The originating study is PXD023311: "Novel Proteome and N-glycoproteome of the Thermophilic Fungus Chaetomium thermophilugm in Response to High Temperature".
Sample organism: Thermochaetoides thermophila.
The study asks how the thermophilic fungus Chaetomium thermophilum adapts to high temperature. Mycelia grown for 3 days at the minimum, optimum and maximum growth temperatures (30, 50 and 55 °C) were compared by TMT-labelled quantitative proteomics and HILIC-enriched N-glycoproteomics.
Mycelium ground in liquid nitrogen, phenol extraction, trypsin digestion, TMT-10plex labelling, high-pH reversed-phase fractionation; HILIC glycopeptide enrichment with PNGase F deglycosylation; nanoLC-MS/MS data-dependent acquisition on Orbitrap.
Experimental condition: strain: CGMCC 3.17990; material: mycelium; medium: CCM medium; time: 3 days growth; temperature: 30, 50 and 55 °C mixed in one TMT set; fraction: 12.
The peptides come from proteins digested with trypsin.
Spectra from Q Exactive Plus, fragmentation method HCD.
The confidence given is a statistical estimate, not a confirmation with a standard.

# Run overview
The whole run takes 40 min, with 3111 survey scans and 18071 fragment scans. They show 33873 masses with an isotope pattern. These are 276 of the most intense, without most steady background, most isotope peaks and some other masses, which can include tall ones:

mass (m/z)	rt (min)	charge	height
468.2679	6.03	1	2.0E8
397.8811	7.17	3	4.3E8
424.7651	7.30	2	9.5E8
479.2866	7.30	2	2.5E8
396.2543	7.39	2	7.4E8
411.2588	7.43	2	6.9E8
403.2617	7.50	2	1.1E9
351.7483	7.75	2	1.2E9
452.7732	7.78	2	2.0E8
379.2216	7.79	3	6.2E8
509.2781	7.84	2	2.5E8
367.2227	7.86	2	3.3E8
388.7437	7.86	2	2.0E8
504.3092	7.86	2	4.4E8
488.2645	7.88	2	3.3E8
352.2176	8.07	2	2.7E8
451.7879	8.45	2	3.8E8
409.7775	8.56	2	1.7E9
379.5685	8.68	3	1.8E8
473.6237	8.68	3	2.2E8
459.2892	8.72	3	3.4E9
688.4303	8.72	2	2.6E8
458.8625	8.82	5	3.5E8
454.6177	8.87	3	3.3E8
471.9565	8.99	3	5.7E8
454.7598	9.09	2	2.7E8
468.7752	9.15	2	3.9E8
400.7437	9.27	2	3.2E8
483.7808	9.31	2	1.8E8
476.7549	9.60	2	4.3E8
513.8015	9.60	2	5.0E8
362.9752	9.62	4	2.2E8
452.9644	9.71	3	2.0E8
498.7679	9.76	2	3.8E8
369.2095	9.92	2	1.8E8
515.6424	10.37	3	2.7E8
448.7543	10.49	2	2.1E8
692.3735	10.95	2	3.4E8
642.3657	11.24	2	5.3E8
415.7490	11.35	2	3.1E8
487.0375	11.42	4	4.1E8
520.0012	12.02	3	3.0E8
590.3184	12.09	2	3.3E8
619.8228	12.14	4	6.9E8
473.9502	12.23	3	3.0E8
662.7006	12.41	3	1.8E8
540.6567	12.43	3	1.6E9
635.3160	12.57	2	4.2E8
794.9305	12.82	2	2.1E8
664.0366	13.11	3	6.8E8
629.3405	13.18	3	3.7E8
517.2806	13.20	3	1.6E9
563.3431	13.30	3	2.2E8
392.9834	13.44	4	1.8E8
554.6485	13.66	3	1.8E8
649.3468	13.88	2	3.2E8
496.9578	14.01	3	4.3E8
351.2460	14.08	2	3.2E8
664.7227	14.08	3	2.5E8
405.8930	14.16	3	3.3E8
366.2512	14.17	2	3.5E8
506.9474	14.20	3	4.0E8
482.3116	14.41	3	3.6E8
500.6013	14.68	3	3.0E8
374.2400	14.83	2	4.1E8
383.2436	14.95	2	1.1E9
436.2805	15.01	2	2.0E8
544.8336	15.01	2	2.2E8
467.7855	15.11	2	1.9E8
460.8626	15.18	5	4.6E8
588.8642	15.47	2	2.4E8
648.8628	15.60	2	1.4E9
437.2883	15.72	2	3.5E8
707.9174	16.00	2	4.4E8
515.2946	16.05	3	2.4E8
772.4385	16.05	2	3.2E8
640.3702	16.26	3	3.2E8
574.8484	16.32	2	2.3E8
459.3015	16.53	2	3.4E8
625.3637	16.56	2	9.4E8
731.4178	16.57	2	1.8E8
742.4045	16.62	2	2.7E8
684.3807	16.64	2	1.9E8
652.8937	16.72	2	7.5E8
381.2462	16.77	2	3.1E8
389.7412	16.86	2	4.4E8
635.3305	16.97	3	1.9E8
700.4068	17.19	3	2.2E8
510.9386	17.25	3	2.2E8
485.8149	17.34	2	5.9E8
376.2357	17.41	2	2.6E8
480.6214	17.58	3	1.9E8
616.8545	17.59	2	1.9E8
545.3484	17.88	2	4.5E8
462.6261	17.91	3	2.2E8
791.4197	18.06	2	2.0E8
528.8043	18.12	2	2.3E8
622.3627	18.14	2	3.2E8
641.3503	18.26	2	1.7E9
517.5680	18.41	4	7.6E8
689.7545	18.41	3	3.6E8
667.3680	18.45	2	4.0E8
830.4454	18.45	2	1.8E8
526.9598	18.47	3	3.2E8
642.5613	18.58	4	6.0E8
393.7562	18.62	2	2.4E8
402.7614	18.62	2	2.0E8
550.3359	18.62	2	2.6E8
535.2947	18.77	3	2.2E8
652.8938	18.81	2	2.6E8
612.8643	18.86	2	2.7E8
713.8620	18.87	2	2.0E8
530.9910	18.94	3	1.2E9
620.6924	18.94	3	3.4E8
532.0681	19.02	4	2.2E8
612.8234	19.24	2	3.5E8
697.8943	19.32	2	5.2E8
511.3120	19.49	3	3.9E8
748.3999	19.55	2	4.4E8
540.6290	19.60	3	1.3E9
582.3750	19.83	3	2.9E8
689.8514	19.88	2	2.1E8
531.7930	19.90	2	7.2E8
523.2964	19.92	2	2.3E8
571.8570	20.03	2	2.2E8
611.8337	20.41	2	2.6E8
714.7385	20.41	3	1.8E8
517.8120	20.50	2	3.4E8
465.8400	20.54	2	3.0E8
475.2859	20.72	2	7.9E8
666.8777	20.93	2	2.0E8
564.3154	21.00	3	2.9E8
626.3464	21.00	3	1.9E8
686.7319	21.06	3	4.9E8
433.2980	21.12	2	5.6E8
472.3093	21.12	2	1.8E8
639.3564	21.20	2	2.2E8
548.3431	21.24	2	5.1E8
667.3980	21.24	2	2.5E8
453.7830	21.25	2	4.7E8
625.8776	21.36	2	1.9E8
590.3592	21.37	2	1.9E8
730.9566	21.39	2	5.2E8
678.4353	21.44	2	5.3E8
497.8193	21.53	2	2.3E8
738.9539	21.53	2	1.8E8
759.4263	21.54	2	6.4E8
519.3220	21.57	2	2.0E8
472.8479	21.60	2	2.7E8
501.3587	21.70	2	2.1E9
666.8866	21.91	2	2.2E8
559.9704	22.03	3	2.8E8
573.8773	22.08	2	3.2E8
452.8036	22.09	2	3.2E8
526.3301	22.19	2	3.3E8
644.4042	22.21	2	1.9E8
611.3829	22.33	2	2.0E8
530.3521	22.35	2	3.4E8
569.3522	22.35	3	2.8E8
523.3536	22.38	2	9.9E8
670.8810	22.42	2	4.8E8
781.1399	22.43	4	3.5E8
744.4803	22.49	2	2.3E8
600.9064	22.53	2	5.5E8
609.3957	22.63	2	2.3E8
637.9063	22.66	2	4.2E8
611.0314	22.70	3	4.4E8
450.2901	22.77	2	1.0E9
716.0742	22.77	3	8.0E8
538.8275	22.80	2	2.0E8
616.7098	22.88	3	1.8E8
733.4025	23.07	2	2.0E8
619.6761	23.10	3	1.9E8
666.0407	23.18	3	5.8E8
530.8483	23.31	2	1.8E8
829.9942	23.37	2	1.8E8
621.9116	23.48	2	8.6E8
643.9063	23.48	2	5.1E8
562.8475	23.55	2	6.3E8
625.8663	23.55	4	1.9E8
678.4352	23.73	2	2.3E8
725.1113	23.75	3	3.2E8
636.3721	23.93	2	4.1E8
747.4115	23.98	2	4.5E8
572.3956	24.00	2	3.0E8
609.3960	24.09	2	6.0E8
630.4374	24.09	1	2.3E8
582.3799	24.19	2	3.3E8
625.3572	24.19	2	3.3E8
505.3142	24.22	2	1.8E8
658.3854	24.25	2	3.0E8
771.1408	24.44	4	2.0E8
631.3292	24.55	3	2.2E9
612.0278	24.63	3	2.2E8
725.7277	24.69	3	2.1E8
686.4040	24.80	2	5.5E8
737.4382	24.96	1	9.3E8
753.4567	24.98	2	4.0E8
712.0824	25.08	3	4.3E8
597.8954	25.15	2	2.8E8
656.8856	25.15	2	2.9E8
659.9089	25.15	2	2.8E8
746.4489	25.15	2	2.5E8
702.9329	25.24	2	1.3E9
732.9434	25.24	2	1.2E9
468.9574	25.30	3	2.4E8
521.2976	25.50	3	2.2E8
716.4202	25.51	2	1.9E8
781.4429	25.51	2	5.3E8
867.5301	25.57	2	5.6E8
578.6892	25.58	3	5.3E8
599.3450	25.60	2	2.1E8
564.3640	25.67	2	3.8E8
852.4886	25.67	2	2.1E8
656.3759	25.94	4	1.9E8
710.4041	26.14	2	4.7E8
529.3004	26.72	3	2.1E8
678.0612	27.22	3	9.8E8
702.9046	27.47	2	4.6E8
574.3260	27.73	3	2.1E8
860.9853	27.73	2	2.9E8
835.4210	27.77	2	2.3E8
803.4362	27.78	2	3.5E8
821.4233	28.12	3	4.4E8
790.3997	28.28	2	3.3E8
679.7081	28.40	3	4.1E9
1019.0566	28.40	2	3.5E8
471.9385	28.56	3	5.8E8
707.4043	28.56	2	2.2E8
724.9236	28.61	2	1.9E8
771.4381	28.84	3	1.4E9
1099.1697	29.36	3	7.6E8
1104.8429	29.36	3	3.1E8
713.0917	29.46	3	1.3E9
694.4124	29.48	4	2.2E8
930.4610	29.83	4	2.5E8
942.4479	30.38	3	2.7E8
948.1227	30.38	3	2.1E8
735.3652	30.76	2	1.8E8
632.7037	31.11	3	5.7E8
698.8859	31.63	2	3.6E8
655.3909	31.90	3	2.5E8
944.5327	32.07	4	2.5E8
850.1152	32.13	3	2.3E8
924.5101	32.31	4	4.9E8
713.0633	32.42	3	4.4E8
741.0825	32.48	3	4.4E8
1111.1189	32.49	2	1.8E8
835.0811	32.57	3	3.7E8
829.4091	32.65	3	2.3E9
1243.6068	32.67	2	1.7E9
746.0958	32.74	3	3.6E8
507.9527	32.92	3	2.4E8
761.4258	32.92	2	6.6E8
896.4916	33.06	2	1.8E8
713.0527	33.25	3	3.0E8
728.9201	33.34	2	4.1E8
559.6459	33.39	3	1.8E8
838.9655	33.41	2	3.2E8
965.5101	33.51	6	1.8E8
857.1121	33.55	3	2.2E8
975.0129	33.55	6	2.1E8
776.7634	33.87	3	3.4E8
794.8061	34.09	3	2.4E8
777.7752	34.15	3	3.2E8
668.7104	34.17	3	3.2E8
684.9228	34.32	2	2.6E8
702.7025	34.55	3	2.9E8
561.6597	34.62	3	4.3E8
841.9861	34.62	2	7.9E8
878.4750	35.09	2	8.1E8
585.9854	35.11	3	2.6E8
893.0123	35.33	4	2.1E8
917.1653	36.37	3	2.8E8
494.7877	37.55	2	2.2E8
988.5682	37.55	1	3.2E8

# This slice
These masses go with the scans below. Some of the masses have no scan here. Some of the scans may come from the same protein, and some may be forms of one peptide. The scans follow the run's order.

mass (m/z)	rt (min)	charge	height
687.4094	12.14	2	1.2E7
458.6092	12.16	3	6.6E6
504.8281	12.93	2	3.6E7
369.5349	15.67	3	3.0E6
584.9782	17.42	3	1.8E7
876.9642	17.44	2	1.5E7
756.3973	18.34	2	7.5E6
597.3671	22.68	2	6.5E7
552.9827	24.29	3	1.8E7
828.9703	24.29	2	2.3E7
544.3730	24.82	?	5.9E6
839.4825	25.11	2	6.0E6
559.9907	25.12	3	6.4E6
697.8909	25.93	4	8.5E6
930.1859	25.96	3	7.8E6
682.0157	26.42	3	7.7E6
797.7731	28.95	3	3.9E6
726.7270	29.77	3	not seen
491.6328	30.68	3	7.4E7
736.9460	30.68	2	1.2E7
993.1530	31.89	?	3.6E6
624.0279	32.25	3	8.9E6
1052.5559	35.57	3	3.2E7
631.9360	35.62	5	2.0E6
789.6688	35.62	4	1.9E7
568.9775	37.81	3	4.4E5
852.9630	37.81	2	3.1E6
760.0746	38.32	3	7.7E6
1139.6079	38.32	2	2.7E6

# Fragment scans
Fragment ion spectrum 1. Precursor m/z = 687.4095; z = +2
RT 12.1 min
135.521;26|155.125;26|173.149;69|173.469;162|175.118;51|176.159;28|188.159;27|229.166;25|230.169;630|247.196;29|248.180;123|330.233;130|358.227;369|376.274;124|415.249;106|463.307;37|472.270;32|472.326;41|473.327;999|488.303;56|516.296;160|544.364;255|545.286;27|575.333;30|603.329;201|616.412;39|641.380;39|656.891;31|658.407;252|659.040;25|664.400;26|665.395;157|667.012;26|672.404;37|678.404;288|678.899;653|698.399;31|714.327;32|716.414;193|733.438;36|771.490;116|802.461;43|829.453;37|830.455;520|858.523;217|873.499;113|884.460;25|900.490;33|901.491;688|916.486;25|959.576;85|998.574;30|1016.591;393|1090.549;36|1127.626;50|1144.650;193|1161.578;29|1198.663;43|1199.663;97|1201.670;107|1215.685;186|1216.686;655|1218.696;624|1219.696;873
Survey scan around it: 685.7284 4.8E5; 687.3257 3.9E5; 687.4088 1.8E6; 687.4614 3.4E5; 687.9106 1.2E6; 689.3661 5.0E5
Assignment: (tmt)-QGTSLNAPK(tmt)
Conf.: confident, 99%
Alternatives: none
Source protein: Uncharacterized protein (CTHT_0060120, G0SEY3, Chaetomium thermophilum)
Fragment matches:
y2 473.327
b7 901.491
p-NH3++ 678.899
tag ion 230.169
b6 830.455
y8 1016.591
b1 358.227
p-H2O++ 678.404
y3 544.364
y4 658.407
y6 858.523
b4 603.329
b5 716.414
b3 516.296
a1 330.233
y1 376.274
y5 771.490
a7 873.499
b2 415.249
y7 959.576
a3 488.303
a6 802.461
y4-NH3 641.380
b5-H2O 698.399
y8-H2O 998.574
a4 575.333
b7-NH3 884.460

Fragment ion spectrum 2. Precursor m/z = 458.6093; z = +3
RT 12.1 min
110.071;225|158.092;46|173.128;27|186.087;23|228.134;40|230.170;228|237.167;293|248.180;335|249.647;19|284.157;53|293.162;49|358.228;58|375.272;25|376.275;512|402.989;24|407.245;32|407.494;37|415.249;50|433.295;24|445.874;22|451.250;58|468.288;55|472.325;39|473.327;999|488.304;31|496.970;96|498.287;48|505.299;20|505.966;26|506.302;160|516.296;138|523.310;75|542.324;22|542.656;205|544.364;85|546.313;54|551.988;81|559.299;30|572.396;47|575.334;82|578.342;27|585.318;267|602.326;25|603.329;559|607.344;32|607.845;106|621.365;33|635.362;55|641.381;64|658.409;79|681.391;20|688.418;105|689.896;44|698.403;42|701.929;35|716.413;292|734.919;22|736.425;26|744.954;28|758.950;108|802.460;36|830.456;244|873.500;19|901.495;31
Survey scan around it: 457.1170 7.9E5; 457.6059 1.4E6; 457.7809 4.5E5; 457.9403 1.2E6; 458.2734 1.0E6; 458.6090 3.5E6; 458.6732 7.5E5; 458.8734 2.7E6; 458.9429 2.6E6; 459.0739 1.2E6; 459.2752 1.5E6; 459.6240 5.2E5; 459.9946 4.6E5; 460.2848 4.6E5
Same neutral mass as scan 1, in a different charge state and at about the same time. Recurring here: that scan's b4, b5, b6, b7, y1, y2, y3 and y4.
Assignment: (tmt)-QGTSLNAPK(tmt)
Conf.: confident, 99%
Alternatives: none
Source protein: Uncharacterized protein (CTHT_0060120, G0SEY3, Chaetomium thermophilum)
Fragment matches:
y2 473.327
b4 603.329
y1 376.275
y2++ 237.167
b5 716.413
b4-H2O 585.318
b6 830.456
tag ion 230.170
b3 516.296
a5 688.418
y3 544.364
a4 575.334
y4 658.409
y4-NH3 641.381
b1 358.228
b2 415.249
b3-H2O 498.287
NA-CO internal 158.092
b5-H2O 698.403
LN internal 228.134
a6 802.460
a3 488.304
b7 901.495
NA internal 186.087
a7 873.500

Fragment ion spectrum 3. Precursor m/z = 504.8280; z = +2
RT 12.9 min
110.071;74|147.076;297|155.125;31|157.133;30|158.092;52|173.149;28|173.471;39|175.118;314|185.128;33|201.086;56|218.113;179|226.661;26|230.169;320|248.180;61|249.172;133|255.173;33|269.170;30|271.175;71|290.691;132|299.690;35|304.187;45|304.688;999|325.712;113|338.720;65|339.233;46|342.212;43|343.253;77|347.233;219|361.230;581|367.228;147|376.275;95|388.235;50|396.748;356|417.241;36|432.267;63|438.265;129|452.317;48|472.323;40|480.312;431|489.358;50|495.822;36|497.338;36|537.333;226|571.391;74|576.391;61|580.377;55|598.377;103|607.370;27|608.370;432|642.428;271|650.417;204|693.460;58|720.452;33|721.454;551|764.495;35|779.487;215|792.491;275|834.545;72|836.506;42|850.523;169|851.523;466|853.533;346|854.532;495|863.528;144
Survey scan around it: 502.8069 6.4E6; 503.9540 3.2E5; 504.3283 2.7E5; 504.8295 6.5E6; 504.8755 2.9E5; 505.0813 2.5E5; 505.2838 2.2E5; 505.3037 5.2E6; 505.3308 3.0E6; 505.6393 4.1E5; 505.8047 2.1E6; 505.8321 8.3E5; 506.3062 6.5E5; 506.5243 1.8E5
Assignment: (tmt)-HAVLALR
Conf.: confident, 99%
Alternatives: none
Source protein: Putative short-chain protein (CTHT_0010790, G0S0P8, Chaetomium thermophilum)
Fragment matches:
b5++ 361.230
b5 721.454
tag ion 230.169
y1 175.118
y6 642.428
b3 537.333
b4 650.417
b1 367.228
b2 438.265
b4++ 325.712
y5 571.391
immonium H 110.071
b6 834.545
y2-NH3 271.175
a5 693.460
y1-NH3 158.092
a1 339.233
y3-NH3 342.212
y4 472.323
p-H2O++ 495.822

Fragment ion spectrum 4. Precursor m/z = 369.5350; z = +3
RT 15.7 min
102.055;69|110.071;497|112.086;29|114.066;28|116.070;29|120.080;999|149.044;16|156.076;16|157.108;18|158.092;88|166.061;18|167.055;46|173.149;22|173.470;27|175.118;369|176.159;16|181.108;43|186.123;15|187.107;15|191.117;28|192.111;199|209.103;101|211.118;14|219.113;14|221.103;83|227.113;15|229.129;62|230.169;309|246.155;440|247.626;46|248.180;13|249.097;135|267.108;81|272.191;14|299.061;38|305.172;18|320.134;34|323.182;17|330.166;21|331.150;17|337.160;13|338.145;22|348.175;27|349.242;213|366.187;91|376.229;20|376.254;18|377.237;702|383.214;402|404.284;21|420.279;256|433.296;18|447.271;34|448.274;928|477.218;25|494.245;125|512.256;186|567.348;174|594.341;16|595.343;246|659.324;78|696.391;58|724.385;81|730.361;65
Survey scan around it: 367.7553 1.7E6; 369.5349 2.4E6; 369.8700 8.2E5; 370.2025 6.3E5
Assignment: (tmt)-FAFQ(deam)HAR
Conf.: confident, 99%
Alternatives: none
Source protein: Isocitrate dehydrogenase [NAD] subunit 2, mitochondrial (CTHT_0033640, G0S5U4, Chaetomium thermophilum)
Fragment matches:
immonium F 120.080
b2 448.274
b1 377.237
immonium H 110.071
y2 246.155
y3 383.214
y1 175.118
tag ion 230.169
a2 420.279
b3 595.343
a1 349.242
y3++ 192.111
y4 512.256
a3 567.348
y4-H2O 494.245
HA internal 209.103
y3-NH3 366.187
y1-NH3 158.092
Q(deam)H internal 267.108
b4 724.385
y5 659.324
y6 730.361
y2-NH3 229.129
a4 696.391
HA-CO internal 181.108
immonium R-NH3 112.086
AF-CO internal 191.117
Q(deam)HA internal 338.145
y5++ 330.166
y1-H2O 157.108
AF internal 219.113

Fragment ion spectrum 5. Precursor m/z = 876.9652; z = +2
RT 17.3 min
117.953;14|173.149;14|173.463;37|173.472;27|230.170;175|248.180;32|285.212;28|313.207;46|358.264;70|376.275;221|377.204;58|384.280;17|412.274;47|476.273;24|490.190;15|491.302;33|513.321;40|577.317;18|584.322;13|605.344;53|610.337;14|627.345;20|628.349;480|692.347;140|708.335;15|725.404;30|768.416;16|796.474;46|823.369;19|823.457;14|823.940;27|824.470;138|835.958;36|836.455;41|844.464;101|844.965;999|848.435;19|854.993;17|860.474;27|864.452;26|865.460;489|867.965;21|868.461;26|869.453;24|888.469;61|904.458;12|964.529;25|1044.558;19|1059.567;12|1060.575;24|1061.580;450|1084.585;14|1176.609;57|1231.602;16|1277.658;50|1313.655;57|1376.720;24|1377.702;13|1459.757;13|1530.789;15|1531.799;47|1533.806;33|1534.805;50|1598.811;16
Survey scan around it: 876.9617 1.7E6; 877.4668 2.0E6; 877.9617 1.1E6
Assignment: (tmt)-M(ox)VTDPVPYNDK(tmt)
Conf.: confident, 99%
Alternatives: none
Source protein: Isocitrate dehydrogenase [NAD] subunit 2, mitochondrial (CTHT_0033640, G0S5U4, Chaetomium thermophilum)
Fragment matches:
p-CH4SO++ 844.965
y5 865.460
b4-CH4SO 628.349
y7 1061.580
y1 376.275
tag ion 230.170
b4 692.347
b6-CH4SO 824.470
y1-H2O 358.264
b6 888.469
b1 377.204
y8 1176.609
b10-CH4SO 1313.655
y3 605.344
y9 1277.658
b2-CH4SO 412.274
b3-CH4SO 513.321
y2 491.302
b5-CH4SO 725.404
a6 860.474
p-H2O++ isotope 868.461
y6 964.529
b2 476.273
y10 1376.720
p-H2O++ 867.965
y5-NH3 848.435
y7-NH3 1044.558
b3 577.317
PYND internal 490.190
b8-CH4SO 1084.585

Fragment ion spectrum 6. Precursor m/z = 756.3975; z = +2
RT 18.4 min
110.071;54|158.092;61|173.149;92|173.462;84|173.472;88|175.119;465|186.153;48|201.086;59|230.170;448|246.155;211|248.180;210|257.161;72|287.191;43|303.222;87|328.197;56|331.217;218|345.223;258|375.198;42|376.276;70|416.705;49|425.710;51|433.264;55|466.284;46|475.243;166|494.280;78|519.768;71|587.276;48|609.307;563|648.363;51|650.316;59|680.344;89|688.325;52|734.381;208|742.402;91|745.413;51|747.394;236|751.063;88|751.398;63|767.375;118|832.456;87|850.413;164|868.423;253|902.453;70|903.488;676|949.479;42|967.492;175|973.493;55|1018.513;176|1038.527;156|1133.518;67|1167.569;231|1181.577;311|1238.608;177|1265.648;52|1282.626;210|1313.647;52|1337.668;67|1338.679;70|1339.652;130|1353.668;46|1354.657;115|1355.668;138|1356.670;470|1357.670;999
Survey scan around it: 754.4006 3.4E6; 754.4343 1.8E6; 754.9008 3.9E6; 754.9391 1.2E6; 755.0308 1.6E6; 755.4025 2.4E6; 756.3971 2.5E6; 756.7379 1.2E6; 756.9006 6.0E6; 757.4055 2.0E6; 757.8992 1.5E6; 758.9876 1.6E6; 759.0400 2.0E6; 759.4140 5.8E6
Assignment: (tmt)-TYDASTVAEAVR
Conf.: confident, 99%
Alternatives: none
Source protein: von Willebrand domain-containing protein (CTHT_0003900, G0RZR5, Chaetomium thermophilum)
Fragment matches:
y9 903.488
b3 609.307
y1 175.119
tag ion 230.170
y11 1181.577
y3 345.223
b6 868.423
p-H2O++ 747.394
b9 1167.569
b1 331.217
b10 1238.608
y10 1018.513
b7 967.492
b6-H2O 850.413
b8 1038.527
b5 767.375
b4 680.344
y8 832.456
a1 303.222
b2 494.280
y2-NH3 257.161
b11 isotope 1338.679
b11 1337.668
y1-NH3 158.092
AE internal 201.086
y3-NH3 328.197
y7 745.413
a2 466.284
b7-H2O 949.479

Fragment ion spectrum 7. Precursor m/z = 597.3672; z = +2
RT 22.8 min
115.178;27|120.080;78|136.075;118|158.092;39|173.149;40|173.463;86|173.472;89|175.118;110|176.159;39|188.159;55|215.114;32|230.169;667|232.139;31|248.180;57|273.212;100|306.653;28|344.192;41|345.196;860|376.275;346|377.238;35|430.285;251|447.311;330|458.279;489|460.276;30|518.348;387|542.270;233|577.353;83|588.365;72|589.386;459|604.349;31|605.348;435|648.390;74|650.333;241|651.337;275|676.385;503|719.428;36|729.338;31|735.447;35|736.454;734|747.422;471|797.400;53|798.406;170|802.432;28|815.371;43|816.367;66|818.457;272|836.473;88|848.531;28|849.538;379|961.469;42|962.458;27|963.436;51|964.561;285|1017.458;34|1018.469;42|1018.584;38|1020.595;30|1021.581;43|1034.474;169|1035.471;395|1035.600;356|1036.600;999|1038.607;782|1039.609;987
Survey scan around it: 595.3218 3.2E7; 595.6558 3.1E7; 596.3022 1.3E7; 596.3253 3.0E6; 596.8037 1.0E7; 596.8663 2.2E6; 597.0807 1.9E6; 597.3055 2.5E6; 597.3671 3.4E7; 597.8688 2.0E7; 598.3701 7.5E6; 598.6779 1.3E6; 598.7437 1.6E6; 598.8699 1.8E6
Assignment: (tmt)-DIFAAAK(tmt)
Conf.: confident, 99%
Alternatives: none
Source protein: Isocitrate dehydrogenase [NAD] subunit 2, mitochondrial (CTHT_0033640, G0S5U4, Chaetomium thermophilum)
Fragment matches:
b1 345.196
y5 736.454
tag ion 230.169
b4 676.385
b2 458.279
b5 747.422
y4 589.386
b3 605.348
y3 518.348
y6 849.538
y1 376.275
y2 447.311
b6 818.457
a2 430.285
a3 577.353
immonium F 120.080
a4 648.390
p-H2O++ 588.365
y5-NH3 719.428

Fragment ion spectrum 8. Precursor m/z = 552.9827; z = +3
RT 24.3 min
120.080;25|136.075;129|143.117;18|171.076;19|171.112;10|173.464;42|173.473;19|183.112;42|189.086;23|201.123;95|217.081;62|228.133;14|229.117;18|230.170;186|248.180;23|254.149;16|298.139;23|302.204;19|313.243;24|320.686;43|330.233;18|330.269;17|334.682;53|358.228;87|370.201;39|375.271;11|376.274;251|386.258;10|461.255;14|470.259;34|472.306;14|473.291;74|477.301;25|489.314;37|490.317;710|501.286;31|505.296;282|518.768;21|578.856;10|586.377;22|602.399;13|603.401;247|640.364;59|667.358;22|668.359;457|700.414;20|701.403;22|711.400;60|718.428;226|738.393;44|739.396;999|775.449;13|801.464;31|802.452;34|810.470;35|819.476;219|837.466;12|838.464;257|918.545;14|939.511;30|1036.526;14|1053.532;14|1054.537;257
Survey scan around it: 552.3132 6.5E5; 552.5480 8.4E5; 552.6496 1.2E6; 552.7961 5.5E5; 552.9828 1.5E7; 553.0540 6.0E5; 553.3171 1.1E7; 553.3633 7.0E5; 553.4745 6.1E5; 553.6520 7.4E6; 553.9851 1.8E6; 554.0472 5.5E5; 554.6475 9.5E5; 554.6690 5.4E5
Assignment: (tmt)-QFYAVTDLNK(tmt)
Conf.: confident, 99%
Alternatives: none
Source protein: Nucleoporin POM33 (POM33, G0S6T0, Chaetomium thermophilum)
Fragment matches:
b4 739.396
y2 490.317
b3 668.359
b2 505.296
b5 838.464
b7 1054.537
y1 376.274
y3 603.401
y4 718.428
y5 819.476
tag ion 230.170
immonium Y 136.075
VT internal 201.123
b1 358.228
y2-NH3 473.291
TD internal 217.081
a4 711.400
a3 640.364
VT-H2O internal 183.112
a5 810.470
y5-NH3 802.452
y5-H2O 801.464
b6 939.511
a2 477.301
immonium F 120.080
TD-CO internal 189.086
y3-NH3 586.377
y4-NH3 701.403
y4-H2O 700.414
y3++ 302.204
a1 330.233
AV-CO internal 143.117
DL internal 229.117
y6 918.545
b7-H2O 1036.526
LN internal 228.133
y2-H2O 472.306
AV internal 171.112

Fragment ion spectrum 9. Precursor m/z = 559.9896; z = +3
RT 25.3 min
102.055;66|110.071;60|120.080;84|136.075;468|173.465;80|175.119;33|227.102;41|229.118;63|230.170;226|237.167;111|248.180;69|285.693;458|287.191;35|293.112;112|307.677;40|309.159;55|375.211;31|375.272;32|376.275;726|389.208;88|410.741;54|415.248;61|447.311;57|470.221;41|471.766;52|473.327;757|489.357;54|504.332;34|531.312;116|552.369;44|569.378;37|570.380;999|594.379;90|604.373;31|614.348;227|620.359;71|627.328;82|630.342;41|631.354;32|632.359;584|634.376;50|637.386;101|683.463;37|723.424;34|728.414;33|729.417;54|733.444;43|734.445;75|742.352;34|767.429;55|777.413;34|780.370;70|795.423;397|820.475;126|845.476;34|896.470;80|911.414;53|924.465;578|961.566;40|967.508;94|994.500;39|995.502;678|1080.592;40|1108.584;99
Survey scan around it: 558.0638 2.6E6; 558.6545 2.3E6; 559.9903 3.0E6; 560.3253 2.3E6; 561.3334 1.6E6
Assignment: (tmt)-GPFTYEALPPK(tmt)
Conf.: confident, 99%
Alternatives: none
Source protein: phenylalanine--tRNA ligase (CTHT_0024970, G0S5P2, Chaetomium thermophilum)
Fragment matches:
y3 570.380
y2 473.327
y1 376.275
b7 995.502
b4 632.359
b6 924.465
immonium Y 136.075
y3++ 285.693
b5 795.423
b4-H2O 614.348
tag ion 230.170
b3 531.312
YE internal 293.112
y2++ 237.167
b8 1108.584
a7 967.508
immonium F 120.080
a6 896.470
immonium E 102.055
a5 767.429
y3-H2O 552.369
a8 1080.592
y4 683.463
b1 287.191
b5-H2O 777.413

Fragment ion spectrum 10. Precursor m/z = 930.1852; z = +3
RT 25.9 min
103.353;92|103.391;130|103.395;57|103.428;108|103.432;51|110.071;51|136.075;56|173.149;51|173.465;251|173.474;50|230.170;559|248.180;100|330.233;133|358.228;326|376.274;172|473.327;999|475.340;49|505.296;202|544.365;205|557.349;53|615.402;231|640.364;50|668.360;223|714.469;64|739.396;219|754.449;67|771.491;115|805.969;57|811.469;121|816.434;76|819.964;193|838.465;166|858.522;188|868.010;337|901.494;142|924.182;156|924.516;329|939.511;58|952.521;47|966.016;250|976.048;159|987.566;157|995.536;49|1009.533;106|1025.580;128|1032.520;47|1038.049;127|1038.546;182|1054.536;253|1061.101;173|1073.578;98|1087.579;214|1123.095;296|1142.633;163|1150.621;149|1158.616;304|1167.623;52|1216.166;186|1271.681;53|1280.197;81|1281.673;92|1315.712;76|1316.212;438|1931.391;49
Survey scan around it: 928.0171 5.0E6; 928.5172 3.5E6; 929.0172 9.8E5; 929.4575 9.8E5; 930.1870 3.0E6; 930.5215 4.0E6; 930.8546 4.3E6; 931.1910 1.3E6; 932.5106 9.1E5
Against scan 8, this peptide measures about 1131.61 Da heavier. Shared peaks include that scan's b1, b2, b3, b4, b5, b6, b7 and y1. Shifted by that mass, divided by the ion's charge: scan 8's y3++ to 868.010 (y12++ here).
Assignment: (tmt)-QFYAVTDLNK(tmt)YESGVAAPK(tmt)
Conf.: confident, 99%
Alternatives: none
Source protein: Nucleoporin POM33 (POM33, G0S6T0, Chaetomium thermophilum)
Fragment matches:
y2 473.327
tag ion 230.170
y12++ 868.010
p-NH3+++ 924.516
b1 358.228
b17++ 1158.616
b16++ 1123.095
b7 1054.536
b12++ 966.016
y4 615.402
b3 668.360
b4 739.396
b15++ 1087.579
y3 544.365
b2 505.296
b10++ 819.964
y7 858.522
y18++ 1216.166
b14++ isotope 1038.546
y16++ 1061.101
y1 376.274
b5 838.465
y17++ 1142.633
y14++ 976.048
y8 987.566
p-H2O+++ 924.182
y9 1150.621
b11++ 901.494
a1 330.233
y15++ 1025.580
b14++ 1038.049
y11++ 811.469
y6 771.491
b13++ 1009.533
b9 1281.673
y10++ 754.449
y5 714.469
b6 939.511
immonium Y 136.075
b8 1167.623
a3 640.364

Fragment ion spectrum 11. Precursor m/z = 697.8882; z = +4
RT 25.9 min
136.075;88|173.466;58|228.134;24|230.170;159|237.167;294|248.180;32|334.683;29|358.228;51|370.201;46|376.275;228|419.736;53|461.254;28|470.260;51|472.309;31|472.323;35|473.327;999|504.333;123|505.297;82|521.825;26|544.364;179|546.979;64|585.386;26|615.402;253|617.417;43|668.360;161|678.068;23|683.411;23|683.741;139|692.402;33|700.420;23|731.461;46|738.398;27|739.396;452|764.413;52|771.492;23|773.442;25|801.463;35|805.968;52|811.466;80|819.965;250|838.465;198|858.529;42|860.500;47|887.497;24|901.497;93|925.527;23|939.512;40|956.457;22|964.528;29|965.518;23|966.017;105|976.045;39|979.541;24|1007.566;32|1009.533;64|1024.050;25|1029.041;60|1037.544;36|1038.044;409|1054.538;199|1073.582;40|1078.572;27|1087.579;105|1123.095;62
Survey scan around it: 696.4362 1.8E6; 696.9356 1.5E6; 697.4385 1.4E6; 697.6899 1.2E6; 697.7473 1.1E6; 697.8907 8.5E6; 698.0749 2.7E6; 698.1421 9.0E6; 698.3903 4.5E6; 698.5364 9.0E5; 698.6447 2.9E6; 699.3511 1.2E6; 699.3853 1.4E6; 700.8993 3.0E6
Same neutral mass as scan 10, in a different charge state and at about the same time. Recurring here: scan 10's y1, y2, y3, y4, y6, y7, y11++ and y14++.
Assignment: (tmt)-QFYAVTDLNK(tmt)YESGVAAPK(tmt)
Conf.: confident, 99%
Alternatives: none
Source protein: Nucleoporin POM33 (POM33, G0S6T0, Chaetomium thermophilum)
Fragment matches:
y2 473.327
b4 739.396
b14++ 1038.044
y2++ 237.167
y4 615.402
b10++ 819.965
y1 376.275
b7 1054.538
b5 838.465
y3 544.364
b3 668.360
tag ion 230.170
b15++ 1087.579
b12++ 966.017
b11++ 901.497
immonium Y 136.075
b2 505.297
y11++ 811.466
b13++ 1009.533
b16++ 1123.095
b14-H2O++ 1029.041
NK(tmt)YE internal 764.413
b1 358.228
y7 858.529
b6 939.512
y14++ 976.045
NK(tmt) internal 472.309
b15-H2O++ 1078.572
LN internal 228.134
y13++ 925.527
DLNK(tmt) internal 700.420
y6 771.492

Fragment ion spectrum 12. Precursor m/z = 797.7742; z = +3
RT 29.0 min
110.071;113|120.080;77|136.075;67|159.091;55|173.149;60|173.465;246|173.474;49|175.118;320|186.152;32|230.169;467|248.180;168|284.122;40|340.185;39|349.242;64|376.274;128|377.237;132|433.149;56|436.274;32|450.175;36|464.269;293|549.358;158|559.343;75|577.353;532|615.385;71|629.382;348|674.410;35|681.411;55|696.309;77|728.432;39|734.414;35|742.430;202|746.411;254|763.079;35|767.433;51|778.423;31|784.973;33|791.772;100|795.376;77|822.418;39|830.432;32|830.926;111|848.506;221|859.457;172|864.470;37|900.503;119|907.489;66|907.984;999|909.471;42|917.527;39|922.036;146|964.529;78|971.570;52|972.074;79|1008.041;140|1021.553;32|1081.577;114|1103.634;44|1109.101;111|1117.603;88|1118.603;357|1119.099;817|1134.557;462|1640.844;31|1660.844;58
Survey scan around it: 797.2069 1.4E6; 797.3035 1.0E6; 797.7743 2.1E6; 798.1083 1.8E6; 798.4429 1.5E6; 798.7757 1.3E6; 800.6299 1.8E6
Assignment: (tmt)-FSLPPEK(tmt)PEIVFVC(cam)DR
Conf.: confident, 99%
Alternatives: none
Source protein: von Willebrand domain-containing protein (CTHT_0003900, G0RZR5, Chaetomium thermophilum)
Fragment matches:
y13++ 907.984
b3 577.353
tag ion 230.169
y9 1134.557
b7++ 629.382
y1 175.118
b2 464.269
y10++ 746.411
b11++ 848.506
b9++ 742.430
y12++ 859.457
a3 549.358
b12++ 922.036
y15++ 1008.041
b1 377.237
b6 900.503
b15++ 1109.101
p-H2O+++ 791.772
b13++ isotope 972.074
y14++ 964.529
y6 795.376
immonium F 120.080
y5 696.309
b3-H2O 559.343
a1 349.242
y3-NH3 433.149
PPEK(tmt) internal 681.411
b13++ 971.570
PEI internal 340.185
y3 450.175
b4 674.410
a2 436.274

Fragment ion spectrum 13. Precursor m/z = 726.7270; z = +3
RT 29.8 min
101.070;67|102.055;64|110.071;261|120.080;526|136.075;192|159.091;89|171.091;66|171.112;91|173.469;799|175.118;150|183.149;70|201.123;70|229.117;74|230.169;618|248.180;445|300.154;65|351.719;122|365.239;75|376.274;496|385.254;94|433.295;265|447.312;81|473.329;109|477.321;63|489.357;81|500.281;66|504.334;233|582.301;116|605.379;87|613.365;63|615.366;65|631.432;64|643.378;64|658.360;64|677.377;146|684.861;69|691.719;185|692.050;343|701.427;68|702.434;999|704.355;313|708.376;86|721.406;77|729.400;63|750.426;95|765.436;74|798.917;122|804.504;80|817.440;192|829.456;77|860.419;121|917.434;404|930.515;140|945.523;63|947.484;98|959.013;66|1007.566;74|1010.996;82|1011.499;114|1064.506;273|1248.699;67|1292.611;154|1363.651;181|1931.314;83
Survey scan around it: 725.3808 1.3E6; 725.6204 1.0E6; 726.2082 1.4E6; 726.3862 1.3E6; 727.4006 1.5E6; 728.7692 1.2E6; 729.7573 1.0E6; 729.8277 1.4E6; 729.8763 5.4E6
Assignment: (tmt)-ELEGSDGFLDAIPTAGK(tmt)
Conf.: confident, 99%
Alternatives: none
Source protein: Splicing factor Cactin (CTHT_0074270, G0SI28, Chaetomium thermophilum)
Fragment matches:
y5 702.434
tag ion 230.169
immonium F 120.080
y1 376.274
b7 917.434
b8 1064.506
y2 433.295
y3 504.334
b11 1363.651
b10 1292.611
y5++ 351.719
b6 860.419
y4 605.379
LEG internal 300.154
immonium E 102.055
b4 658.360

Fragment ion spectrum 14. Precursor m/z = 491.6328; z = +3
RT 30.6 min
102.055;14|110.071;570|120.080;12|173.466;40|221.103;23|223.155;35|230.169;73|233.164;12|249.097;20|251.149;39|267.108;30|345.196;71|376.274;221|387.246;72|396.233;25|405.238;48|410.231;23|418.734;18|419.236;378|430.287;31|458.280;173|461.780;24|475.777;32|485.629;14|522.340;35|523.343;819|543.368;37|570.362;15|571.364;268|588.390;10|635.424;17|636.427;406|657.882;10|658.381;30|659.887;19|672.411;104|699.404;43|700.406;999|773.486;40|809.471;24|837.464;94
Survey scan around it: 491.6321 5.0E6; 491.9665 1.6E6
Assignment: (tmt)-DLLEHLFK(tmt)
Conf.: confident, 99%
Alternatives: none
Source protein: Importin N-terminal domain-containing protein (CTHT_0061850, G0SFF4, Chaetomium thermophilum)
Fragment matches:
b4 700.406
y2 523.343
immonium H 110.071
y3 636.427
b5++ 419.236
b3 571.364
y1 376.274
b2 458.280
a4 672.411
b5 837.464
tag ion 230.169
y4++ 387.246
b1 345.196
y4 773.486
HL internal 251.149
a3 543.368
HL-CO internal 223.155
b6++ 475.777
a2 430.287
EH internal 267.108
a5 809.471
b5-H2O++ 410.231
EH-H2O internal 249.097
immonium E 102.055
p-H2O+++ 485.629
immonium F 120.080

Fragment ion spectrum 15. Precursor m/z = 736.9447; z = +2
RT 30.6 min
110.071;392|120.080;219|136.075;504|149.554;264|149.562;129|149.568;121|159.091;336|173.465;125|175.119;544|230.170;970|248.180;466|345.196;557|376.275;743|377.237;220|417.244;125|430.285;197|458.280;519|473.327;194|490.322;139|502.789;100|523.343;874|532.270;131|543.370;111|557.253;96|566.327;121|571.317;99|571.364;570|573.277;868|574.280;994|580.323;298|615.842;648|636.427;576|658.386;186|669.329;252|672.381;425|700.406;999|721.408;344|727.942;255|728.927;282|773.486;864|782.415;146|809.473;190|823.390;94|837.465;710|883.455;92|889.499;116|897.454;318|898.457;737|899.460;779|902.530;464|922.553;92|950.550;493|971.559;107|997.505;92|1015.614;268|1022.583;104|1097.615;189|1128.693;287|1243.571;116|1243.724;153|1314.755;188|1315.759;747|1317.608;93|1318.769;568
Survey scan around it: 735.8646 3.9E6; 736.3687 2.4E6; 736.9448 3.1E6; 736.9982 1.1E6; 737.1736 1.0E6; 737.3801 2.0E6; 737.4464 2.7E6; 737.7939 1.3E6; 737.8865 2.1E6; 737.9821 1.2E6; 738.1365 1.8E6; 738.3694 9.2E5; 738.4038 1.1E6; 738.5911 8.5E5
The same neutral mass as scan 14, at another charge and at about the same time. The peaks in common include scan 14's b2, b3, b4, b5, y1, y2, y3 and y4.
Assignment: (tmt)-DLLEHLFK(tmt)
Conf.: confident, 99%
Alternatives: none
Source protein: Importin N-terminal domain-containing protein (CTHT_0061850, G0SFF4, Chaetomium thermophilum)
Fragment matches:
b4 700.406
tag ion 230.170
y2 523.343
y4 773.486
y1 376.275
b5 837.465
y3 636.427
b3 571.364
b1 345.196
b2 458.280
b6 950.550
y5 902.530
immonium H 110.071
y7 1128.693
y6 1015.614
p-H2O++ 727.942
immonium F 120.080
a2 430.285
a5 809.473
b7 1097.615
a3 543.370
a6 922.553

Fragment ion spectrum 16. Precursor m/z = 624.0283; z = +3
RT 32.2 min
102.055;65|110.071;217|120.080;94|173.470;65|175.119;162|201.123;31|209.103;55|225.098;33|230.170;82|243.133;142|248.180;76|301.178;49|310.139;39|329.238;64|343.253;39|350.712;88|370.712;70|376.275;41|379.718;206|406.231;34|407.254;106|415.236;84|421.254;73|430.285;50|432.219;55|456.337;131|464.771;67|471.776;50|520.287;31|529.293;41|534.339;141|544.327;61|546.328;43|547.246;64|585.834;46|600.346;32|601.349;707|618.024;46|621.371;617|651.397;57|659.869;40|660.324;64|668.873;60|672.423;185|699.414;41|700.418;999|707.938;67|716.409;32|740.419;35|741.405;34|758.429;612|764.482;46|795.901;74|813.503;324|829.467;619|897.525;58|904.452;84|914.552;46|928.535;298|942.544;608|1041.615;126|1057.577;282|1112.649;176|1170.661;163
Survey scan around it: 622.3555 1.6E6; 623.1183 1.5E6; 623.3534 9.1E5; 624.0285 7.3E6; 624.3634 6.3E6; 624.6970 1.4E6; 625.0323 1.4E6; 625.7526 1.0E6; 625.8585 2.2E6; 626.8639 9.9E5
Assignment: (tmt)-VTNGVLEVAHSIFVR
Conf.: confident, 99%
Alternatives: none
Source protein: Importin N-terminal domain-containing protein (CTHT_0061850, G0SFF4, Chaetomium thermophilum)
Fragment matches:
b5 700.418
b4 601.349
y7 829.467
y5 621.371
y6 758.429
b7 942.544
b6 813.503
y8 928.535
y9 1057.577
immonium H 110.071
y6++ 379.718
a5 672.423
b9 1112.649
y10 1170.661
y1 175.119
LE internal 243.133
y4 534.339
b8 1041.615
immonium F 120.080
y7++ 415.236
tag ion 230.170
y3 421.254
y6-H2O++ 370.712
y8++ 464.771
immonium E 102.055
b1 329.238
b3 544.327
b11++ 668.873
AH internal 209.103
b2 430.285
p-H2O+++ 618.024
y10++ 585.834
a7 914.552
y9++ 529.293
b11-H2O++ 659.869
y6-H2O 740.419
y6-NH3 741.405
y7-H2O++ 406.231
HS internal 225.098
b12-H2O++ 716.409
y9-H2O++ 520.287
SI internal 201.123

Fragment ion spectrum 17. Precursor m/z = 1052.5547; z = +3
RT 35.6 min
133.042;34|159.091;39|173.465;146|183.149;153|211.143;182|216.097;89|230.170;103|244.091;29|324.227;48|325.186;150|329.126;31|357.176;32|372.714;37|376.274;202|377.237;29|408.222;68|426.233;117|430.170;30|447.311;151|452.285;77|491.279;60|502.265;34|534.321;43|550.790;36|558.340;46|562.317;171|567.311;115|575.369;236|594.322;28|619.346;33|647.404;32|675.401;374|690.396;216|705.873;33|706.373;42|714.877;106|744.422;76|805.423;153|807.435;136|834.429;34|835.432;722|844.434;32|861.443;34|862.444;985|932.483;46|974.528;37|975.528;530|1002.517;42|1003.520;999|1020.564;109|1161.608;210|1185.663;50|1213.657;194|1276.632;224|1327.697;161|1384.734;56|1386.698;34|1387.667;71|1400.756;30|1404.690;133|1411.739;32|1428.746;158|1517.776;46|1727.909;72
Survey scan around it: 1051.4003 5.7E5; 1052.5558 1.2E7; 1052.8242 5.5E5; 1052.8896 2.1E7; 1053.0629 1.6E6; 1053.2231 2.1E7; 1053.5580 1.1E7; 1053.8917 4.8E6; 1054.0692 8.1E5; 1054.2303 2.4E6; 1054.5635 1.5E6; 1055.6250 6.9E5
Assignment: (tmt)-FNALC(cam)PAPLNTPLLQDWLGDDQAK(tmt)
Conf.: confident, 99%
Alternatives: none
Source protein: Putative short-chain protein (CTHT_0010790, G0S0P8, Chaetomium thermophilum)
Fragment matches:
b7 1003.520
y6 862.444
b5 835.432
y7 975.528
b4 675.401
y3 575.369
y9 1276.632
y4 690.396
y8 1161.608
y1 376.274
b9 1213.657
PL internal 211.143
b3 562.317
b10 1327.697
b11 1428.746
PL-CO internal 183.149
y5 805.423
y2 447.311
PLN internal 325.186
a5 807.435
y10 1404.690
PLNT internal 426.233
PLLQD internal 567.311
tag ion 230.170
NT internal 216.097
PLLQ internal 452.285
y13 1727.909
y10-NH3 1387.667
b2 491.279
a9 1185.663
PLL internal 324.227
y3-NH3 558.340
y11 1517.776
b6 932.483
a3 534.321
immonium W 159.091
immonium C(cam) 133.042
LQD internal 357.176
y6-H2O 844.434
a4 647.404
C(cam)PA internal 329.126
QDW internal 430.170
a11 1400.756
b1 377.237
QD internal 244.091
PAPLNT internal 594.322

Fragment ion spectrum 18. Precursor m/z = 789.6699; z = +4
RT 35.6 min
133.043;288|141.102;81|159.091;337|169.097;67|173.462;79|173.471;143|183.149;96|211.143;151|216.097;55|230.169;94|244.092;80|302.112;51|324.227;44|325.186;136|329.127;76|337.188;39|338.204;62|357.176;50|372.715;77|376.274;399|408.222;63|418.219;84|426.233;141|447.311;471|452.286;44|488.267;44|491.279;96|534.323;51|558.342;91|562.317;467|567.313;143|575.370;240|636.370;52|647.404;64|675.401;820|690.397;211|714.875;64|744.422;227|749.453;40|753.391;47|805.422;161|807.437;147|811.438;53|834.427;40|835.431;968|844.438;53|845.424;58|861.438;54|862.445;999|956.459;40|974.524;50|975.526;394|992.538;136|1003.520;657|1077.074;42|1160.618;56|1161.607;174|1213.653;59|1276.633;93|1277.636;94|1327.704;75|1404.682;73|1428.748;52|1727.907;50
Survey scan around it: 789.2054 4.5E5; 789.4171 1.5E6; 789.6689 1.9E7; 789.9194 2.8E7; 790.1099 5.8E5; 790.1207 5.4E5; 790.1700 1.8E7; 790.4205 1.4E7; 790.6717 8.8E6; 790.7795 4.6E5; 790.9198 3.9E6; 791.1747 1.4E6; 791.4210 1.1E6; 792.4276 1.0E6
The same neutral mass as scan 17, in a different charge state and at about the same time. The peaks in common include scan 17's y4, y5, y6, y7, y8, y9, y10 and y13.
Assignment: (tmt)-FNALC(cam)PAPLNTPLLQDWLGDDQAK(tmt)
Conf.: confident, 99%
Alternatives: none
Source protein: Putative short-chain protein (CTHT_0010790, G0S0P8, Chaetomium thermophilum)
Fragment matches:
y6 862.445
b5 835.431
b4 675.401
b7 1003.520
y2 447.311
b3 562.317
y1 376.274
y7 975.526
immonium W 159.091
immonium C(cam) 133.043
y3 575.370
y4 690.397
y8 1161.607
y5 805.422
PL internal 211.143
a5 807.437
PLLQD internal 567.313
PLNT internal 426.233
PLN internal 325.186
b2 491.279
PL-CO internal 183.149
y9 isotope 1277.636
tag ion 230.169
y9 1276.633
y3-NH3 558.342
PA-CO internal 141.102
QD internal 244.092
C(cam)PA internal 329.127
b10 1327.704
y10 1404.682
PA internal 169.097
a4 647.404
b9 1213.653
y6-NH3 845.424
NT internal 216.097
y6-H2O 844.438
b11 1428.748
PLNTPL internal 636.370
a3 534.323
DW internal 302.112
y13 1727.907
LQD internal 357.176
PLLQDW internal 753.391
PLLQ internal 452.286
y7++ 488.267
PLL internal 324.227
y17++ 1077.074
y4-NH3++ 337.188

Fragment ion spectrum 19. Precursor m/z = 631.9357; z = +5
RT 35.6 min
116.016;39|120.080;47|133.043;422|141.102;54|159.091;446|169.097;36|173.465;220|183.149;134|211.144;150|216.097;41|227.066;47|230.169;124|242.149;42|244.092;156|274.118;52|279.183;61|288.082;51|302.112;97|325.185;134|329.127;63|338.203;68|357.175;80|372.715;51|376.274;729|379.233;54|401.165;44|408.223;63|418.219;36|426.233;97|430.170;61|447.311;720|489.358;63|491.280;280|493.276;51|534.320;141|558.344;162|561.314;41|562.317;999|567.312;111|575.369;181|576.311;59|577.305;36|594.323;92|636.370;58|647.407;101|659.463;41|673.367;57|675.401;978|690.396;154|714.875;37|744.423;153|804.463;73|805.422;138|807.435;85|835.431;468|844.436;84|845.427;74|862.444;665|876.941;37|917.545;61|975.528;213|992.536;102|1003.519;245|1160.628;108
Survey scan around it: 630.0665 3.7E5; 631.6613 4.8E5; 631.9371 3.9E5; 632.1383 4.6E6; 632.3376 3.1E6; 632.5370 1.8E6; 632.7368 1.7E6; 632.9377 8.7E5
Same neutral mass as scan 17, in a different charge state and at about the same time. The peaks in common include scan 17's b7, y1, y2, y3, y4, y5, y6 and y7.
Assignment: (tmt)-FNALC(cam)PAPLNTPLLQDWLGDDQAK(tmt)
Conf.: confident, 99%
Alternatives: none
Source protein: Putative short-chain protein (CTHT_0010790, G0S0P8, Chaetomium thermophilum)
Fragment matches:
b3 562.317
b4 675.401
y1 376.274
y2 447.311
y6 862.444
b5 835.431
immonium W 159.091
immonium C(cam) 133.043
b2 491.280
b7 1003.519
y7 975.528
y3 575.369
y3-NH3 558.344
QD internal 244.092
y4 690.396
PL internal 211.144
a3 534.320
y5 805.422
PL-CO internal 183.149
PLN internal 325.185
tag ion 230.169
PLLQD internal 567.312
a4 647.407
DW internal 302.112
PLNT internal 426.233
PAPLNT internal 594.323
a5 807.435
y6-H2O 844.436
LQD internal 357.175
C(cam)PA internal 329.127
QDW internal 430.170
PLNTPL internal 636.370
y4-NH3 673.367
PAPL internal 379.233
PA-CO internal 141.102
DW-CO internal 274.118
PAPLN internal 493.276
GDD internal 288.082
immonium F 120.080
LGDD internal 401.165
LQ internal 242.149
NT internal 216.097
PA internal 169.097

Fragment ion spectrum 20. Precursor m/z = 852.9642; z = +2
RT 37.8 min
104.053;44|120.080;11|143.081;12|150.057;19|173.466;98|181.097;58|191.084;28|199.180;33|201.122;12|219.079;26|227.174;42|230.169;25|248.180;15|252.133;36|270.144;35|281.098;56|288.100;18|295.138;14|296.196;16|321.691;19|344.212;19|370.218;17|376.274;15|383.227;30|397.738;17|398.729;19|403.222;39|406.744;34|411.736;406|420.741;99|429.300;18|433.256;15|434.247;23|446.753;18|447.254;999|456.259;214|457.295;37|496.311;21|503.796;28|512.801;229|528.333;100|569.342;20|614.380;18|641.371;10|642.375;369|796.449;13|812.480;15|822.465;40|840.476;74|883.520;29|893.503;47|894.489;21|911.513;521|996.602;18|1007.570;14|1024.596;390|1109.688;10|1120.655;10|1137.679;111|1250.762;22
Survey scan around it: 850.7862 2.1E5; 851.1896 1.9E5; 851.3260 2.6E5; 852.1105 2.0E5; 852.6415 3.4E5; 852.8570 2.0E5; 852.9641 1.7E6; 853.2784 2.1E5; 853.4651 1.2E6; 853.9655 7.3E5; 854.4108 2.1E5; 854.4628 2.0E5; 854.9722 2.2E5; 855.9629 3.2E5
Assignment: (tmt)-NLANPTALLLSSMM
Conf.: confident, 99%
Alternatives: none
Source protein: Isocitrate dehydrogenase [NAD] subunit 2, mitochondrial (CTHT_0033640, G0S5U4, Chaetomium thermophilum)
Fragment matches:
b7 911.513
b8 1024.596
b4 642.375
b9 1137.679
b3 528.333
b6 840.476
y2 281.098
b7-H2O 893.503
immonium M 104.053
LL internal 227.174
b6-H2O 822.465
b2 457.295
PTA-H2O internal 252.133
PTA internal 270.144
LL-CO internal 199.180
PTAL internal 383.227
a7 883.520
SM-CO internal 191.084
SM internal 219.079
tag ion 230.169
b10 1250.762
PTALL internal 496.311
b7-NH3 894.489
b1 344.212
y1 150.057
a8 996.602
a2 429.300
a4 614.380
a6 812.480
b8-NH3 1007.570
LS internal 201.122
a9 1109.688
b9-NH3 1120.655

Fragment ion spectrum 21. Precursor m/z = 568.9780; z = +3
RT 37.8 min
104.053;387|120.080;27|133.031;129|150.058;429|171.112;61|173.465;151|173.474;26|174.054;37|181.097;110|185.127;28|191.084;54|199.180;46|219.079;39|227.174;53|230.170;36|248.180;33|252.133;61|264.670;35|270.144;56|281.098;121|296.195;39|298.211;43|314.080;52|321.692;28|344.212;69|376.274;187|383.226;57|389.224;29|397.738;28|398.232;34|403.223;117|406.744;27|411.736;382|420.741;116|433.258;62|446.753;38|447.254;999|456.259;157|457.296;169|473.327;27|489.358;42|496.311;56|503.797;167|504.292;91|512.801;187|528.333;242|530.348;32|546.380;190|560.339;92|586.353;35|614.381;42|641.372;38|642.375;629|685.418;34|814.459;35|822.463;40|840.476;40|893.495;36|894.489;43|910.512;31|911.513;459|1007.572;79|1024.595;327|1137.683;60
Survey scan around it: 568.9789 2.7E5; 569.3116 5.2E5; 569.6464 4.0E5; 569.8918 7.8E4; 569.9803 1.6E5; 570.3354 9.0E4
The same neutral mass as scan 20, in a different charge state and at about the same time. Shared peaks include that scan's b3, b4, b6, b7, b8, b9, y1 and y2.
Assignment: (tmt)-NLANPTALLLSSMM
Conf.: confident, 99%
Alternatives: none
Source protein: Isocitrate dehydrogenase [NAD] subunit 2, mitochondrial (CTHT_0033640, G0S5U4, Chaetomium thermophilum)
Fragment matches:
b4 642.375
b7 911.513
y1 150.058
immonium M 104.053
b8 1024.595
b3 528.333
b2 457.296
y2 281.098
b8-NH3 1007.572
b1 344.212
PTA-H2O internal 252.133
b9 1137.683
PTAL internal 383.226
PTALL internal 496.311
PTA internal 270.144
SM-CO internal 191.084
LL internal 227.174
LL-CO internal 199.180
ALL internal 298.211
b7-NH3 894.489
a4 614.381
b6-H2O 822.463
b6 840.476
SM internal 219.079
tag ion 230.170
b7-H2O 893.495
LA internal 185.127

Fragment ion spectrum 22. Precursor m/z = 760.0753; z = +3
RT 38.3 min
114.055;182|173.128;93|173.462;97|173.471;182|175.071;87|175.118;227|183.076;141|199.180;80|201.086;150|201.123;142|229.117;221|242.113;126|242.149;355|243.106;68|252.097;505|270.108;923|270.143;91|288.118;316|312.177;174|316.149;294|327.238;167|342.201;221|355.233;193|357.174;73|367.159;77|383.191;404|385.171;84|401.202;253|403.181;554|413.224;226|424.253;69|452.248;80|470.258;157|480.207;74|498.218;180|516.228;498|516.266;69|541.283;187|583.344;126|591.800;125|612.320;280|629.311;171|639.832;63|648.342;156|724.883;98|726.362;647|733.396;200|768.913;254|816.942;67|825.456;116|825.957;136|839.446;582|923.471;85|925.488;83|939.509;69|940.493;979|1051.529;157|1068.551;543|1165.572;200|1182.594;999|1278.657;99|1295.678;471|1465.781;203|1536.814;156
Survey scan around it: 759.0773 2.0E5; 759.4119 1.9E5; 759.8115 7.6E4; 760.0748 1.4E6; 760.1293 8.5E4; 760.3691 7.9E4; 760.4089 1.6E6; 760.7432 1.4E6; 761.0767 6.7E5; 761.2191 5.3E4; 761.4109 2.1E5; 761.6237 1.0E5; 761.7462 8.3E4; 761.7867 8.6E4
Assignment: (ac)-ASSLDLIAGLLNQTLNAQTHR
Conf.: confident, 99%
Alternatives: none
Source protein: Importin N-terminal domain-containing protein (CTHT_0061850, G0SFF4, Chaetomium thermophilum)
Fragment matches:
y10 1182.594
y8 940.493
b3-H2O 270.108
y6 726.362
y7 839.446
SSLD internal 403.181
y9 1068.551
b5 516.228
y11 1295.678
b4-H2O 383.191
IAG internal 242.149
b3 288.118
SLD internal 316.149
y5 612.320
y14++ 768.913
b4 401.202
y1 175.118
y3 413.224
LD internal 229.117
LDL internal 342.201
y13 1465.781
y10-NH3 1165.572
y13++ 733.396
LIAG internal 355.233
y4 541.283
b1 114.055
b5-H2O 498.218
y2 312.177
b6 629.311
y9-NH3 1051.529
y11++ 648.342
y14 1536.814
b2 201.086
SL internal 201.123
b2-H2O 183.076
y15++ isotope 825.957
y10++ 591.800
y15++ 825.456
y11-NH3 1278.657
y13-NH3++ 724.883
SL-CO internal 173.128
SS internal 175.071
y8-NH3 923.471
y17++ 939.509
NQ internal 243.106
y15-NH3++ 816.942
y11-NH3++ 639.832

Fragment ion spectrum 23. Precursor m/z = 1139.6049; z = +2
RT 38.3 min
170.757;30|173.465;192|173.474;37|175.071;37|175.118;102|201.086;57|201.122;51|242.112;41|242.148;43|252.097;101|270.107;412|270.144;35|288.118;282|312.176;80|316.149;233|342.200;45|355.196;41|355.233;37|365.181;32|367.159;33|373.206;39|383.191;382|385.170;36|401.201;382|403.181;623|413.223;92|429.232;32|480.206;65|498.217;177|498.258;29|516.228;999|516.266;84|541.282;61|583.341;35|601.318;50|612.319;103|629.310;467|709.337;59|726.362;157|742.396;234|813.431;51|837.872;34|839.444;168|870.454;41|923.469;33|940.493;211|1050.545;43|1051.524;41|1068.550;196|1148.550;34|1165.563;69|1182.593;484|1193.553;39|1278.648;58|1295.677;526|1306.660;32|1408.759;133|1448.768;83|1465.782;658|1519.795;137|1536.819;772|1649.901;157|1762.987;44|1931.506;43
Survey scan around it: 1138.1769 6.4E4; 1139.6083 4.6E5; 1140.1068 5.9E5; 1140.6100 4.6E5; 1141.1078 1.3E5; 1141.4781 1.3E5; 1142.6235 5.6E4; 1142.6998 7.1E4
Same neutral mass as scan 22, at another charge and at about the same time. Recurring here: scan 22's y6, y7, y8, y9, y10, y11, y13 and y14.
Assignment: (ac)-ASSLDLIAGLLNQTLNAQTHR
Conf.: confident, 99%
Alternatives: none
Source protein: Importin N-terminal domain-containing protein (CTHT_0061850, G0SFF4, Chaetomium thermophilum)
Fragment matches:
b5 516.228
y14 1536.819
y13 1465.782
SSLD internal 403.181
y11 1295.677
y10 1182.593
b6 629.310
b3-H2O 270.107
b4-H2O 383.191
b4 401.201
b3 288.118
b7 742.396
SLD internal 316.149
y8 940.493
y9 1068.550
b5-H2O 498.217
y7 839.444
y6 726.362
y15 1649.901
y14-NH3 1519.795
y12 1408.759
y5 612.319
y1 175.118
y3 413.223
y13-NH3 1448.768
y2 312.176
y10-NH3 1165.563
y4 541.282
y6-NH3 709.337
y11-NH3 1278.648
b2 201.086
SL internal 201.122
b8 813.431
a6 601.318
LDL internal 342.200
y16 1762.987
y9-H2O 1050.545
IAG internal 242.148
b9 870.454
y9-NH3 1051.524
a4 373.206
SS internal 175.071
LIAG internal 355.233
y8-NH3 923.469
SLDL internal 429.232

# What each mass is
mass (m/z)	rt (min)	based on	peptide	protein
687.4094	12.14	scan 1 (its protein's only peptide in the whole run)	(tmt)-QGTSLNAPK(tmt)	Uncharacterized protein (G0SEY3) (rests on one peptide)
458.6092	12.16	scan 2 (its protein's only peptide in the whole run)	(tmt)-QGTSLNAPK(tmt)	Uncharacterized protein (G0SEY3) (rests on one peptide)
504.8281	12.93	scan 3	(tmt)-HAVLALR	Putative short-chain protein (G0S0P8)
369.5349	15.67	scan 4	(tmt)-FAFQ(deam)HAR	Isocitrate dehydrogenase [NAD] subunit 2, mitochondrial (G0S5U4)
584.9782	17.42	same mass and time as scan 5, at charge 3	(tmt)-M(ox)VTDPVPYNDK(tmt)	Isocitrate dehydrogenase [NAD] subunit 2, mitochondrial (G0S5U4)
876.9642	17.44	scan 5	(tmt)-M(ox)VTDPVPYNDK(tmt)	Isocitrate dehydrogenase [NAD] subunit 2, mitochondrial (G0S5U4)
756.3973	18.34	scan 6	(tmt)-TYDASTVAEAVR	von Willebrand domain-containing protein (G0RZR5)
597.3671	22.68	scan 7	(tmt)-DIFAAAK(tmt)	Isocitrate dehydrogenase [NAD] subunit 2, mitochondrial (G0S5U4)
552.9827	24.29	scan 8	(tmt)-QFYAVTDLNK(tmt)	POM33
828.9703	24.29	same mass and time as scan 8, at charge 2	(tmt)-QFYAVTDLNK(tmt)	POM33
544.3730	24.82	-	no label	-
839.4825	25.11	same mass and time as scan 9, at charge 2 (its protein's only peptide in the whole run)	(tmt)-GPFTYEALPPK(tmt)	phenylalanine--tRNA ligase (G0S5P2) (rests on one peptide)
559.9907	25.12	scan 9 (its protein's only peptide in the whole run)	(tmt)-GPFTYEALPPK(tmt)	phenylalanine--tRNA ligase (G0S5P2) (rests on one peptide)
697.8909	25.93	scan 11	(tmt)-QFYAVTDLNK(tmt)YESGVAAPK(tmt)	POM33
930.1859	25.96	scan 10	(tmt)-QFYAVTDLNK(tmt)YESGVAAPK(tmt)	POM33
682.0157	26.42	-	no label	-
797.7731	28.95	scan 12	(tmt)-FSLPPEK(tmt)PEIVFVC(cam)DR	von Willebrand domain-containing protein (G0RZR5)
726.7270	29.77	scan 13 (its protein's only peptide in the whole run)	(tmt)-ELEGSDGFLDAIPTAGK(tmt)	Splicing factor Cactin (G0SI28) (rests on one peptide)
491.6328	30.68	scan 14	(tmt)-DLLEHLFK(tmt)	Importin N-terminal domain-containing protein (G0SFF4)
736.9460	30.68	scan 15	(tmt)-DLLEHLFK(tmt)	Importin N-terminal domain-containing protein (G0SFF4)
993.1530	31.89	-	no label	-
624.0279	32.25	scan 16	(tmt)-VTNGVLEVAHSIFVR	Importin N-terminal domain-containing protein (G0SFF4)
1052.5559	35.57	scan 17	(tmt)-FNALC(cam)PAPLNTPLLQDWLGDDQAK(tmt)	Putative short-chain protein (G0S0P8)
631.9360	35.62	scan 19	(tmt)-FNALC(cam)PAPLNTPLLQDWLGDDQAK(tmt)	Putative short-chain protein (G0S0P8)
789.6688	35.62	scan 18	(tmt)-FNALC(cam)PAPLNTPLLQDWLGDDQAK(tmt)	Putative short-chain protein (G0S0P8)
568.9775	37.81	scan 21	(tmt)-NLANPTALLLSSMM	Isocitrate dehydrogenase [NAD] subunit 2, mitochondrial (G0S5U4)
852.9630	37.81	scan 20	(tmt)-NLANPTALLLSSMM	Isocitrate dehydrogenase [NAD] subunit 2, mitochondrial (G0S5U4)
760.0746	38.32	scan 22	(ac)-ASSLDLIAGLLNQTLNAQTHR	Importin N-terminal domain-containing protein (G0SFF4)
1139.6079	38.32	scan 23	(ac)-ASSLDLIAGLLNQTLNAQTHR	Importin N-terminal domain-containing protein (G0SFF4)

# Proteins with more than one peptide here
- Scans 3, 17, 18 and 19: 2 peptides of Putative short-chain protein (CTHT_0010790, G0S0P8, Chaetomium thermophilum). These scans cover residues 132-138 and 191-214 of its 285 residues.
- Scans 4, 5, 7, 20 and 21: 4 peptides of Isocitrate dehydrogenase [NAD] subunit 2, mitochondrial (CTHT_0033640, G0S5U4, Chaetomium thermophilum). These scans cover residues 72-78, 201-207, 258-268 and 320-333 of its 382 residues.
- Scans 6 and 12: 2 peptides of von Willebrand domain-containing protein (CTHT_0003900, G0RZR5, Chaetomium thermophilum). These scans cover residues 288-303 and 350-361 of its 988 residues.
- Scans 8, 10 and 11: 2 peptides of Nucleoporin POM33 (POM33, G0S6T0, Chaetomium thermophilum). These scans cover residues 266-284 of its 287 residues.
- Scans 14, 15, 16, 22 and 23: 3 peptides of Importin N-terminal domain-containing protein (CTHT_0061850, G0SFF4, Chaetomium thermophilum). These scans cover residues 2-22, 140-154 and 543-550 of its 958 residues.